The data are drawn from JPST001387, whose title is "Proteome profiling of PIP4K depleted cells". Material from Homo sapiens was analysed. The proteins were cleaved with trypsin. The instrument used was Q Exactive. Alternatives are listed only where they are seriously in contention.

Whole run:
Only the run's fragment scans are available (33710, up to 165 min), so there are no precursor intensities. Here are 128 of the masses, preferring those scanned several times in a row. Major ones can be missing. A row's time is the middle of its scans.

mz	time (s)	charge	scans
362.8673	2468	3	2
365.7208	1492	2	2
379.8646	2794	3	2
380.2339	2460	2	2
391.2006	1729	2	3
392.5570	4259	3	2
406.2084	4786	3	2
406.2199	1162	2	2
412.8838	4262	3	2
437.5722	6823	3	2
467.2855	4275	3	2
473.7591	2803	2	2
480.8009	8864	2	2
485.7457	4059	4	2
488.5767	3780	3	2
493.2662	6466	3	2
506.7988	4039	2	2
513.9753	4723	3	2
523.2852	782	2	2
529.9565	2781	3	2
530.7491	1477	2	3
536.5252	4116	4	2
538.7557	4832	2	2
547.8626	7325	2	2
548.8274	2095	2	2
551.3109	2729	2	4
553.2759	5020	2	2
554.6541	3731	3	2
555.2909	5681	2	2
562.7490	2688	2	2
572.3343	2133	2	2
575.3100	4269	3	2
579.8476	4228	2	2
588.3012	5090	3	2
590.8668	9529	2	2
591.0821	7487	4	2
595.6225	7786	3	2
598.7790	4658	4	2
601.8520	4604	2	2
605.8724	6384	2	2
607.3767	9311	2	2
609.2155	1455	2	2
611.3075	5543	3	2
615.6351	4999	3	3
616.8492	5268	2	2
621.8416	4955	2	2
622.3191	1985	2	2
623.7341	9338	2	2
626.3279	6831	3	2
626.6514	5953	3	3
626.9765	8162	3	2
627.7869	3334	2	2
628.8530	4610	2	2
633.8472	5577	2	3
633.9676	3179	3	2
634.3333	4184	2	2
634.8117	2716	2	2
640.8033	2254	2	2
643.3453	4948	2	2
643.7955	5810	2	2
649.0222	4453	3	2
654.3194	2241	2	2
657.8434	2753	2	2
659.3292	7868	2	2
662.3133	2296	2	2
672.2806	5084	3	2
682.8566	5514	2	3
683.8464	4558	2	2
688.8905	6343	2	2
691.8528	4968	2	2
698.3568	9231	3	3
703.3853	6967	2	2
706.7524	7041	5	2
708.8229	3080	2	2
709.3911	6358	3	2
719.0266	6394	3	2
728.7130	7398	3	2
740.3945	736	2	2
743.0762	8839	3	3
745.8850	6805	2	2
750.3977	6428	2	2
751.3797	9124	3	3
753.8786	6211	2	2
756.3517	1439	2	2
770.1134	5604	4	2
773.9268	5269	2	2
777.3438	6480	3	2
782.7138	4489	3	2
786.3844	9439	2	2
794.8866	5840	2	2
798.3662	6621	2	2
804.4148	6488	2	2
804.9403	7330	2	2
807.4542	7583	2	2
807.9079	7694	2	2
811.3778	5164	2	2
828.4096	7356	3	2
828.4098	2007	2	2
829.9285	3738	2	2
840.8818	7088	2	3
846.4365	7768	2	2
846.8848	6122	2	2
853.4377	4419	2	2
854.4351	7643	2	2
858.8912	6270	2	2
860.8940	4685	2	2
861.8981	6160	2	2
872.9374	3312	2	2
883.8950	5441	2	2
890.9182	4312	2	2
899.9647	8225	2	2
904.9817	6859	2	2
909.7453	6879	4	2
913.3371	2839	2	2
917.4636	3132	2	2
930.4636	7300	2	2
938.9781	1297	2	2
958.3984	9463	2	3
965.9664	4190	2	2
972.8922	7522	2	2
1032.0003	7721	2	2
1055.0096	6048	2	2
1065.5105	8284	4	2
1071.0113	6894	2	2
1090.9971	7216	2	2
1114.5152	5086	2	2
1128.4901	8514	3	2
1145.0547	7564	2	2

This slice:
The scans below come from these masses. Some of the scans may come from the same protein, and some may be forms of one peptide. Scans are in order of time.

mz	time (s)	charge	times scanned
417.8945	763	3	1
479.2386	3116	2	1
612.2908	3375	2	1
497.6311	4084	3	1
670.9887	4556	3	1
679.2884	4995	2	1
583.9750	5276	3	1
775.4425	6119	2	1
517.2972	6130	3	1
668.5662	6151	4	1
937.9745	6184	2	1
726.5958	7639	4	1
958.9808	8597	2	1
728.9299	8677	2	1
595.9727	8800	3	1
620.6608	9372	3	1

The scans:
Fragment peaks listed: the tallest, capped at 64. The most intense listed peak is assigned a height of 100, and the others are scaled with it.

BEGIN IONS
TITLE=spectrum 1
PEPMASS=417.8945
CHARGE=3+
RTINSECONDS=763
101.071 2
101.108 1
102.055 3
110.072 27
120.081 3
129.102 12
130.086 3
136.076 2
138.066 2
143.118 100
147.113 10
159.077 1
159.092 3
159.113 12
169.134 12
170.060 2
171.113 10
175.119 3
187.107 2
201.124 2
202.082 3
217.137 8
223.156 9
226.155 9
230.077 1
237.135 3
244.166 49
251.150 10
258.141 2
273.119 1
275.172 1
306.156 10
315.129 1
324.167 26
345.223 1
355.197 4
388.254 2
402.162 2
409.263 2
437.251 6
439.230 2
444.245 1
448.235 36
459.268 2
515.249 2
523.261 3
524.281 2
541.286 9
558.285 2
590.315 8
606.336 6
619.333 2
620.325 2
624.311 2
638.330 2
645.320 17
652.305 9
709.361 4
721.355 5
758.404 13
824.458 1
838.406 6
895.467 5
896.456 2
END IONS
Marked peaks: {"y1": 147.113, "y2": 244.166, "y3 2+": 187.107, "y4": 444.245, "y5": 558.285, "y6": 645.320, "y7": 758.404, "y8": 895.467, "y8 2+": 448.235, "y10 2+": 541.286, "b2": 171.113, "y1-H2O": 129.102, "y1-NH3": 130.086, "y2-H2O": 226.155, "y3-H2O": 355.197, "y8-H2O 2+": 439.230, "a2": 143.118, "internal-IS": 201.124, "internal-SN": 202.082, "internal-HI-CO": 223.156, "internal-VH": 237.135, "internal-HI": 251.150, "internal-SNA": 273.119, "internal-SVH-H2O": 306.156, "internal-NAE": 315.129, "internal-SVH": 324.167, "internal-SNAE": 402.162, "internal-ISVH": 437.251, "immonium K": 101.108, "immonium E": 102.055, "immonium H": 110.072}
Candidate sequences: {"GISVHISNAEPK": 0.99}
Protein: TAR DNA-binding protein 43 (TARDBP, Q13148)

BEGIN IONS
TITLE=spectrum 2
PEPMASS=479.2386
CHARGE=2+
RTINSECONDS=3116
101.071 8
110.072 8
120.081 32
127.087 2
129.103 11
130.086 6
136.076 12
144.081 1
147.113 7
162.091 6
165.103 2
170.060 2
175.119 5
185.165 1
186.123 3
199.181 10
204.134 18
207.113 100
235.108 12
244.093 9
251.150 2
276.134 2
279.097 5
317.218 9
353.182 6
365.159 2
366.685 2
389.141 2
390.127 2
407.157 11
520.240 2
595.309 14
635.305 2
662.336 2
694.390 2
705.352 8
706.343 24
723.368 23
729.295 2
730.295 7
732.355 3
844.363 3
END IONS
Marked peaks: {"y1": 147.113, "y2": 204.134, "y3": 317.218, "y5": 595.309, "y6": 723.368, "b2": 235.108, "y1-H2O": 129.103, "y1-NH3": 130.086, "y2-H2O": 186.123, "y6-H2O": 705.352, "y6-NH3": 706.343, "y6-H2O 2+": 353.182, "a2": 207.113, "internal-QD": 244.093, "internal-FQ": 276.134, "internal-DY": 279.097, "internal-QDY": 407.157, "internal-QDYL": 520.240, "immonium Q": 101.071, "immonium F": 120.081, "immonium Y": 136.076}
Candidate sequences: {"SFQDYLGK": 0.99}
Protein: Guanine nucleotide-binding protein-like 1 (GNL1, P36915)

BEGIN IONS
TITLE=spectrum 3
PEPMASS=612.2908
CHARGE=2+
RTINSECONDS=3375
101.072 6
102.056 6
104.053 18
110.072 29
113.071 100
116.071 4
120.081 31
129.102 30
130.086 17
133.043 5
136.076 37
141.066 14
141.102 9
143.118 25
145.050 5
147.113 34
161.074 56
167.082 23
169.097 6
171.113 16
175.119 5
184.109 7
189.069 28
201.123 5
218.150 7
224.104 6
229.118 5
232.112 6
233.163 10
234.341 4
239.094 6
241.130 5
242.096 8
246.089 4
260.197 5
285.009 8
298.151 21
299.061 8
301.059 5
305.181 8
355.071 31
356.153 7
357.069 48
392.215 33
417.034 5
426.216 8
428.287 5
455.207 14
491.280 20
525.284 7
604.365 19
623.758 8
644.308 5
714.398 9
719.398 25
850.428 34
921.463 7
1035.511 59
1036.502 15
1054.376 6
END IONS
Marked peaks: {"y1": 147.113, "y2": 218.150, "y3": 305.181, "y4": 392.215, "y5": 491.280, "y6": 604.365, "y7": 719.398, "y8": 850.428, "y9": 921.463, "y11": 1035.511, "b2": 189.069, "b3": 246.089, "y1-H2O": 129.102, "y1-NH3": 130.086, "y2-NH3": 201.123, "a2": 161.074, "immonium M": 104.053}
Candidate sequences: {"GMGGAMDLVSSAK": 0.99}
Protein: Succinyl-CoA:3-ketoacid coenzyme A transferase 1, mitochondrial (OXCT1, P55809)

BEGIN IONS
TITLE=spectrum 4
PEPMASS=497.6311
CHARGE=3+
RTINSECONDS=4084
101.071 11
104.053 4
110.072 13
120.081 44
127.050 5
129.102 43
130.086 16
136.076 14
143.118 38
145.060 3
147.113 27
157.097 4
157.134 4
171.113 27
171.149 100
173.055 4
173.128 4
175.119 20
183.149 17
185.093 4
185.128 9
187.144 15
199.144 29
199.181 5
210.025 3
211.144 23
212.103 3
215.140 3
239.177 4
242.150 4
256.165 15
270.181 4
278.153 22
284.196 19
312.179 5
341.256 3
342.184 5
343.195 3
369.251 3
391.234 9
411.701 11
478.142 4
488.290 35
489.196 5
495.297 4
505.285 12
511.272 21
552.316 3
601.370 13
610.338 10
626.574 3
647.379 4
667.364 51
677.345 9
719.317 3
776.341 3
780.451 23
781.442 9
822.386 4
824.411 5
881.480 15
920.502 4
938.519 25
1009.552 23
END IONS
Marked peaks: {"y1": 175.119, "y2": 312.179, "y4": 511.272, "y5": 610.338, "y6": 667.364, "y7": 780.451, "y8": 881.480, "y9": 938.519, "y10": 1009.552, "y10 2+": 505.285, "b2": 199.144, "b3": 256.165, "b4": 369.251, "y9-H2O": 920.502, "a2": 171.149, "a4": 341.256, "internal-VG-CO": 129.102, "internal-GL-CO": 143.118, "internal-VG": 157.097, "internal-LA-CO": 157.134, "internal-GL": 171.113, "internal-LA": 185.128, "internal-TL-CO": 187.144, "internal-TL": 215.140, "internal-LAG": 242.150, "internal-VGL": 270.181, "internal-GLL": 284.196, "internal-LAGT": 343.195, "immonium Q": 101.071, "immonium H": 110.072}
Candidate sequences: {"VVGLLAGTLGVAQHR": 0.99}
Protein: 2-(3-amino-3-carboxypropyl)histidine synthase subunit 2 (DPH2, Q9BQC3)

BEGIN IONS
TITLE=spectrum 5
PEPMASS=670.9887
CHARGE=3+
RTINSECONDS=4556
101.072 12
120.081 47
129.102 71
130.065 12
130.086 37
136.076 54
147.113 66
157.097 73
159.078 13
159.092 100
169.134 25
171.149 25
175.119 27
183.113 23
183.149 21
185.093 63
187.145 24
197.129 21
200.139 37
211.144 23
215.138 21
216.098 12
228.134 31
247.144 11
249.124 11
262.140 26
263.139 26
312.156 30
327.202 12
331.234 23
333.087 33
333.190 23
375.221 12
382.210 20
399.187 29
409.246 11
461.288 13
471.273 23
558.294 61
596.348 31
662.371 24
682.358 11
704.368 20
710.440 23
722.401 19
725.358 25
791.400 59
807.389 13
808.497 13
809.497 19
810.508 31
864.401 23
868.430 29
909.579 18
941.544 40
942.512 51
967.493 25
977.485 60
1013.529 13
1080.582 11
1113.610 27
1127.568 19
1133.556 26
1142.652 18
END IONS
Marked peaks: {"y1": 147.113, "y2": 333.190, "y3": 461.288, "y5": 704.368, "y6": 791.400, "y7": 977.485, "y9": 1133.556, "y13 2+": 725.358, "y15 2+": 864.401, "b2": 185.093, "b4": 399.187, "y1-H2O": 129.102, "y1-NH3": 130.086, "y4-H2O": 558.294, "a2": 157.097, "internal-SAG": 216.098, "internal-AGV": 228.134, "internal-PVD": 312.156, "immonium Q": 101.072, "immonium Y": 136.076, "immonium W": 159.092}
Candidate sequences: {"SPVDYGTSAGVWSQDKWK": 0.99}
Protein: YTH domain-containing family protein 1 (YTHDF1, Q9BYJ9)

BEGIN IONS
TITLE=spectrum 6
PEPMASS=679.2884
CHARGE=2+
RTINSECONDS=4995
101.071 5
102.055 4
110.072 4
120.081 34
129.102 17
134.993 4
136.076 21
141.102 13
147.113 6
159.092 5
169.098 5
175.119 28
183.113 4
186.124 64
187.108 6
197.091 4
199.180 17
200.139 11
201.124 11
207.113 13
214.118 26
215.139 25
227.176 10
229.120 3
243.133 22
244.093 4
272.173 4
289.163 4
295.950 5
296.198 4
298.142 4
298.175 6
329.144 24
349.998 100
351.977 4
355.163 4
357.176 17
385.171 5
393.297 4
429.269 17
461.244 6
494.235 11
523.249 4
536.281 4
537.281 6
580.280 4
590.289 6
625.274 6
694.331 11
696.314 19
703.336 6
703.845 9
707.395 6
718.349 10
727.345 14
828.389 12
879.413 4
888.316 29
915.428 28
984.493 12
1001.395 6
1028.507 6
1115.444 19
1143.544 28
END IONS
Marked peaks: none
Candidate sequences: no confident match

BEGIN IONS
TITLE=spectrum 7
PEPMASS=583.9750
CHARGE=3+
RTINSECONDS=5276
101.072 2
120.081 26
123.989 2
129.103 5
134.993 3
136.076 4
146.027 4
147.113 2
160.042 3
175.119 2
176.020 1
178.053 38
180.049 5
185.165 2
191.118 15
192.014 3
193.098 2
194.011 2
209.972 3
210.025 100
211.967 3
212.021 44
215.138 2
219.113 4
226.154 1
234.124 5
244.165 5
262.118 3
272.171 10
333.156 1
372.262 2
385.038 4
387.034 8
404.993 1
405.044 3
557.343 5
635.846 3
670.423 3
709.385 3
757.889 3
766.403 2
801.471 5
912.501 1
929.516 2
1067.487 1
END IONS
Marked peaks: {"y1": 147.113, "y2": 244.165, "y3": 372.262, "y5": 557.343, "y6": 670.423, "y7": 801.471, "y8": 929.516, "y12 2+": 635.846, "y13 2+": 709.385, "y14 2+": 766.403, "b2": 219.113, "b3": 333.156, "y1-H2O": 129.103, "y2-H2O": 226.154, "y8-NH3": 912.501, "y14-NH3 2+": 757.889, "a2": 191.118, "immonium Q": 101.072, "immonium F": 120.081}
Candidate sequences: {"AFNFGNGLQMLGQKPK": 0.99}
Protein: Fatty acid CoA ligase Acsl3 (ACSL3, O95573)

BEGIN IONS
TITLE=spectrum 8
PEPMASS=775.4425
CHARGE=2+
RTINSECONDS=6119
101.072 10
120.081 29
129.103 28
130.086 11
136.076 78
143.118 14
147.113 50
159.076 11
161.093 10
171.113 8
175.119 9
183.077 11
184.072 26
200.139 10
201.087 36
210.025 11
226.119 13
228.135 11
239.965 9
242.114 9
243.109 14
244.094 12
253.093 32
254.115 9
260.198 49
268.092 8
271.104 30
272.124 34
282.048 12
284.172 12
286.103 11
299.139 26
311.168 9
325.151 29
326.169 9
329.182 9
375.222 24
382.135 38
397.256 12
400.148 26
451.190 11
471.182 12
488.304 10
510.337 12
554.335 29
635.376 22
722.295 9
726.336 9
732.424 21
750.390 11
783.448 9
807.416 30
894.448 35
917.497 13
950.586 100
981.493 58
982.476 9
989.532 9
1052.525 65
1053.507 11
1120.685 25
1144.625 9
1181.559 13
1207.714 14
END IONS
Marked peaks: {"y1": 147.113, "y2": 284.172, "y3": 397.256, "y4": 510.337, "y8": 950.586, "y10": 1120.685, "y11": 1207.714, "b2": 201.087, "b3": 272.124, "y1-H2O": 129.103, "y1-NH3": 130.086, "b2-H2O": 183.077, "b3-H2O": 254.115, "b4-H2O": 325.151, "internal-ASGL": 329.182, "internal-PLMVI": 554.335}
Candidate sequences: {"EAAASGLPLMVIIHK": 0.99}
Protein: Thioredoxin domain-containing protein 12 (TXNDC12, O95881)

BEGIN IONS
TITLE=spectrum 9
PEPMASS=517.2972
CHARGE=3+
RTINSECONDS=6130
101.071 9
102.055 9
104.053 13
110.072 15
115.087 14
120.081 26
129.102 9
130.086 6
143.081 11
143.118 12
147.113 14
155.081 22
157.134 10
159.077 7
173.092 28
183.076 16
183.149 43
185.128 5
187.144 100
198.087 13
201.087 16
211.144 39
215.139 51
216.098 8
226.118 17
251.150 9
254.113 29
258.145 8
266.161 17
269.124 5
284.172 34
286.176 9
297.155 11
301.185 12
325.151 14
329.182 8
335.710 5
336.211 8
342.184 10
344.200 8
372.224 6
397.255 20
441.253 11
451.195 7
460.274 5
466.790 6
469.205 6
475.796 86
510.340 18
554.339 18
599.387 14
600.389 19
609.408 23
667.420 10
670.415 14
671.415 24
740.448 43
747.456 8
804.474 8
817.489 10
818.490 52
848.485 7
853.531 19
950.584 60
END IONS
Same neutral mass as scan 8, in a different charge state and at about the same time. Shared peaks include that scan's b2, y1, y2, y3, y4 and y8.
Marked peaks: {"y1": 147.113, "y2": 284.172, "y3": 397.255, "y4": 510.340, "y5": 609.408, "y6": 740.448, "y7": 853.531, "y8": 950.584, "y8 2+": 475.796, "b2": 201.087, "y1-H2O": 129.102, "y1-NH3": 130.086, "y2-H2O": 266.161, "b2-H2O": 183.076, "b3-H2O": 254.113, "b4-H2O": 325.151, "b6-H2O": 469.205, "a1": 102.055, "a2": 173.092, "internal-ASG-H2O": 198.087, "internal-ASG": 216.098, "internal-SGL": 258.145, "internal-ASGL": 329.182, "internal-PLM": 342.184, "internal-LMV": 344.200, "internal-PLMV": 441.253, "internal-PLMVI": 554.339, "internal-PLMVII": 667.420, "immonium M": 104.053, "immonium H": 110.072}
Candidate sequences: {"EAAASGLPLMVIIHK": 0.99}
Protein: Thioredoxin domain-containing protein 12 (TXNDC12, O95881)

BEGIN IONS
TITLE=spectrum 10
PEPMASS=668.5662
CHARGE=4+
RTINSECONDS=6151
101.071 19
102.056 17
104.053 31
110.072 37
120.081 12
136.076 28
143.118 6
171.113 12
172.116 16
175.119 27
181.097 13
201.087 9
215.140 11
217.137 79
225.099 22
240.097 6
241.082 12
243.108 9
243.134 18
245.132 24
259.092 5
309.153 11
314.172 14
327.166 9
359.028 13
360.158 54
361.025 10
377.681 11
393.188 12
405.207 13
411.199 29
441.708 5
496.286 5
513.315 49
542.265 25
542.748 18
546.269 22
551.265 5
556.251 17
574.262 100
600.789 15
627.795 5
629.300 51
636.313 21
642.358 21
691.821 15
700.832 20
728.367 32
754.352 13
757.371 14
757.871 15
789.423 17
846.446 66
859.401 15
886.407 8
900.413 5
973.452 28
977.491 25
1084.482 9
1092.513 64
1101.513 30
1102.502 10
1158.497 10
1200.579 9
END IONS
Marked peaks: {"y1": 175.119, "y3": 405.207, "y4": 542.265, "y5": 629.300, "y6": 728.367, "y7": 859.401, "y8": 973.452, "y9": 1101.513, "y9 2+": 551.265, "y10": 1200.579, "y10 2+": 600.789, "y11 2+": 636.313, "y13 2+": 757.371, "y15 2+": 886.407, "y19 3+": 754.352, "b2": 225.099, "b4": 411.199, "b5": 574.262, "b8": 900.413, "b10": 1158.497, "b12 2+": 700.832, "y9-NH3": 1084.482, "y9-NH3 2+": 542.748, "b4-H2O": 393.188, "b5-H2O": 556.251, "b7-H2O 2+": 377.681, "b8-H2O 2+": 441.708, "b11-NH3 2+": 627.795, "b12-H2O 2+": 691.821, "a5": 546.269, "internal-AV-CO": 143.118, "internal-AV": 171.113, "internal-EA": 201.087, "internal-EL-CO": 215.140, "internal-EE-H2O": 241.082, "internal-QN": 243.108, "internal-EL": 243.134, "internal-EE": 259.092, "internal-PTQ-H2O": 309.153, "internal-LEA": 314.172, "internal-PTQ": 327.166, "immonium Q": 101.071, "immonium E": 102.056, "immonium M": 104.053, "immonium H": 110.072, "immonium Y": 136.076, "y13 2+ iso1": 757.871}
Candidate sequences: {"HSSVYPTQEELEAVQNMVSHTER": 0.99}
Protein: Interleukin enhancer-binding factor 3 (ILF3, Q12906)

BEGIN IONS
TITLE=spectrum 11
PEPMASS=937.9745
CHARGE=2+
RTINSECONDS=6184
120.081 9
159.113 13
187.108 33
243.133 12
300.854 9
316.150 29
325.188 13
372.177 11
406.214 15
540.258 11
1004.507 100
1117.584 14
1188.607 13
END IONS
Marked peaks: {"y4": 406.214, "y10": 1004.507, "y11": 1117.584, "y12": 1188.607, "b2": 187.108, "b3": 316.150, "b5-H2O": 540.258, "a2": 159.113, "internal-EL": 243.133, "internal-ELE": 372.177}
Candidate sequences: {"SVELEEALPVTTAEGMAK": 0.90}
Protein: Histone H1.10 (H1-10, Q92522)

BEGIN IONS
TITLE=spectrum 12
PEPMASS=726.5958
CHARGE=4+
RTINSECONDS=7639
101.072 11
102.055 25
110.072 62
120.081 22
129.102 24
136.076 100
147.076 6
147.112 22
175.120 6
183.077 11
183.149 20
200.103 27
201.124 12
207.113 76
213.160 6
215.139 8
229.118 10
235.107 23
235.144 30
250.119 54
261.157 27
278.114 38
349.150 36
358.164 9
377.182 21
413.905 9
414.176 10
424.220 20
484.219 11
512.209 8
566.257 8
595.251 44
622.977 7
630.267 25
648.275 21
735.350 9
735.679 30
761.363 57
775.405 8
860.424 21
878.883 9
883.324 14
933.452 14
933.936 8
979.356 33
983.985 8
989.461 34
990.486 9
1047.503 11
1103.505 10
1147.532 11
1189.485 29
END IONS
Marked peaks: {"y1": 147.112, "y2": 261.157, "y3": 424.220, "y6": 775.405, "y15 2+": 933.452, "y17 2+": 1047.503, "b2": 235.107, "b3": 349.150, "b4": 512.209, "y1-H2O": 129.102, "a2": 207.113, "a4": 484.219, "internal-NYV": 377.182, "immonium Q": 101.072, "immonium E": 102.055, "immonium H": 110.072, "immonium F": 120.081, "immonium Y": 136.076}
Candidate sequences: {"AYNYVAQEVDDYHAFQTLTHIYNK": 0.90}
Protein: UDP-glucose:glycoprotein glucosyltransferase 1 (UGGT1, Q9NYU2)

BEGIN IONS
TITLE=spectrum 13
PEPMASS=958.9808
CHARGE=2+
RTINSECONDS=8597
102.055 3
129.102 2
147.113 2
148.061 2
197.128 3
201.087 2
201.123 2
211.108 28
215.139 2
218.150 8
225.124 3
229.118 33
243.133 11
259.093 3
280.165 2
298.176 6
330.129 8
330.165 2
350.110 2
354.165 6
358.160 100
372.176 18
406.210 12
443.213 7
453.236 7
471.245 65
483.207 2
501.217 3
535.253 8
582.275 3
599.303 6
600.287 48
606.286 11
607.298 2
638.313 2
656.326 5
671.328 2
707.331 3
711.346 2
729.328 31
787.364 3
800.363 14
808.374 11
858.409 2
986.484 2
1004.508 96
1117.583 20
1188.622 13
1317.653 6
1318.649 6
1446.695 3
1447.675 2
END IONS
Compared with scan 11, this peptide measures about 42.01 Da heavier. The peaks in common include scan 11's y4, y10, y11 and y12. Shifted by that mass: that scan's b2 to 229.118, b3 to 358.160.
Marked peaks: {"y1": 147.113, "y2": 218.150, "y4": 406.210, "y5": 535.253, "y6": 606.286, "y7": 707.331, "y8": 808.374, "y10": 1004.508, "y11": 1117.583, "y12": 1188.622, "y13": 1317.653, "y14": 1446.695, "b2": 229.118, "b3": 358.160, "b4": 471.245, "b5": 600.287, "b6": 729.328, "b7": 800.363, "y1-H2O": 129.102, "y10-H2O": 986.484, "b2-H2O": 211.108, "b4-H2O": 453.236, "b5-H2O": 582.275, "a1": 102.055, "a2": 201.123, "a3": 330.165, "internal-PV": 197.128, "internal-EA": 201.087, "internal-EL-CO": 215.139, "internal-EL-H2O": 225.124, "internal-EL": 243.133, "internal-EE": 259.093, "internal-PVT-H2O": 280.165, "internal-PVT": 298.176, "internal-EEA": 330.129, "internal-ELE-H2O": 354.165, "internal-ELE": 372.176, "internal-LEEA": 443.213, "internal-ELEE": 501.217, "internal-PVTTAE": 599.303, "y13 iso1": 1318.649}
Candidate sequences: {"[Acetyl]-SVELEEALPVTTAEGMAK": 0.99}
Protein: Histone H1.10 (H1-10, Q92522)

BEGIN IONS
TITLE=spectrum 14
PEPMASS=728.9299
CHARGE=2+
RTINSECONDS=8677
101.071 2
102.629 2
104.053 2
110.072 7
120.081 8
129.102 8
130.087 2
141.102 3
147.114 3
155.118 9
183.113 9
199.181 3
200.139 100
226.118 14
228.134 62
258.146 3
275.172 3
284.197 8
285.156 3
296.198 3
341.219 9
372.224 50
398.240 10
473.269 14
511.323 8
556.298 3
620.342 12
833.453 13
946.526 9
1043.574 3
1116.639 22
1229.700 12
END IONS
Marked peaks: {"y1": 147.114, "y2": 275.172, "y3": 372.224, "y4": 473.269, "y5": 620.342, "y7": 833.453, "y8": 946.526, "y10": 1116.639, "b2": 228.134, "b3": 341.219, "b4": 398.240, "b5": 511.323, "y1-H2O": 129.102, "y1-NH3": 130.087, "y2-NH3": 258.146, "a2": 200.139, "internal-PQ": 226.118, "internal-IIG": 284.197, "immonium Q": 101.071, "immonium F": 120.081}
Candidate sequences: {"NIIGLLNVFTPQK": 0.99}
Protein: Mitogen-activated protein kinase 8 (MAPK8, P45983)

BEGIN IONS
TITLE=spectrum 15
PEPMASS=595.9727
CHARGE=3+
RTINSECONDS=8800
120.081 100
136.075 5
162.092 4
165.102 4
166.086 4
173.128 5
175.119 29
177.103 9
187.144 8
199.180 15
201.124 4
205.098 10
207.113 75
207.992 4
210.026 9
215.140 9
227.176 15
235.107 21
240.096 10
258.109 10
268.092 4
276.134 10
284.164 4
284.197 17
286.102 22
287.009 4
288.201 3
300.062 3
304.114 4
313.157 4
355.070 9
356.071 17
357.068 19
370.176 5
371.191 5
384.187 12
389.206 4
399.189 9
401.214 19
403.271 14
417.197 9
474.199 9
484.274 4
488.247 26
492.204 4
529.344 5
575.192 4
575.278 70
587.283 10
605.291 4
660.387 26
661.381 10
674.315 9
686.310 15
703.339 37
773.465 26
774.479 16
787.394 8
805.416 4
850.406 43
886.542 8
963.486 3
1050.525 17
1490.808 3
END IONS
Marked peaks: {"y1": 175.119, "y3": 401.214, "y4": 488.247, "y5": 575.278, "y6": 703.339, "y7": 850.406, "y8": 963.486, "y9": 1050.525, "b2": 235.107, "y3-NH3": 384.187, "y6-NH3": 686.310, "y7-NH3 2+": 417.197, "b5-H2O": 492.204, "b6-H2O": 605.291, "b8-H2O": 805.416, "a2": 207.113, "internal-LS-CO": 173.128, "internal-TL-CO": 187.144, "internal-LL-CO": 199.180, "internal-LS": 201.124, "internal-TL": 215.140, "internal-LL": 227.176, "internal-FQ": 276.134, "internal-SSTL": 389.206, "immonium F": 120.081}
Candidate sequences: {"SFSSTLLSIFQSSPER": 0.50, "SFSSTLLSLFQSSPER": 0.50}
Protein: Melanoma-associated antigen C1 (MAGEC1, O60732)

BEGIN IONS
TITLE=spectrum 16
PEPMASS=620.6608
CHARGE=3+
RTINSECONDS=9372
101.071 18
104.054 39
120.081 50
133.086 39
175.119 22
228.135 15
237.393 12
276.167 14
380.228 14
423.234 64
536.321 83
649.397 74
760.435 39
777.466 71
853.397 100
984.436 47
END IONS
Marked peaks: {"y1": 175.119, "y2": 276.167, "y3": 423.234, "y4": 536.321, "y5": 649.397, "y6": 777.466, "b8": 853.397, "b9": 984.436, "y6-NH3": 760.435, "y6-H2O 2+": 380.228, "internal-VQ": 228.135, "immonium Q": 101.071, "immonium M": 104.054, "immonium F": 120.081}
Candidate sequences: {"SAEHTLVDMVQLLFTR": 0.99}
Protein: Golgi-specific brefeldin A-resistance guanine nucleotide exchange factor 1 (GBF1, Q92538)

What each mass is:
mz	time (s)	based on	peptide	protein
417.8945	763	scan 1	GISVHISNAEPK	TARDBP
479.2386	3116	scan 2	SFQDYLGK	GNL1
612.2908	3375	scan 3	GMGGAMDLVSSAK	OXCT1
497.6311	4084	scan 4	VVGLLAGTLGVAQHR	DPH2
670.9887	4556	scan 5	SPVDYGTSAGVWSQDKWK	YTHDF1
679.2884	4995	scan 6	not assigned	-
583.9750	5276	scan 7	AFNFGNGLQMLGQKPK	ACSL3
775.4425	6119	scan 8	EAAASGLPLMVIIHK	TXNDC12
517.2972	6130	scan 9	EAAASGLPLMVIIHK	TXNDC12
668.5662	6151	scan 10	HSSVYPTQEELEAVQNMVSHTER	ILF3
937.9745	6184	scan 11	SVELEEALPVTTAEGMAK	H1-10
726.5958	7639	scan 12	AYNYVAQEVDDYHAFQTLTHIYNK	UGGT1
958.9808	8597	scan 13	[Acetyl]-SVELEEALPVTTAEGMAK	H1-10
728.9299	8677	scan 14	NIIGLLNVFTPQK	MAPK8
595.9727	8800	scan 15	SFSSTLLSIFQSSPER (I or L uncertain)	MAGEC1
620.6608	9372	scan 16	SAEHTLVDMVQLLFTR	GBF1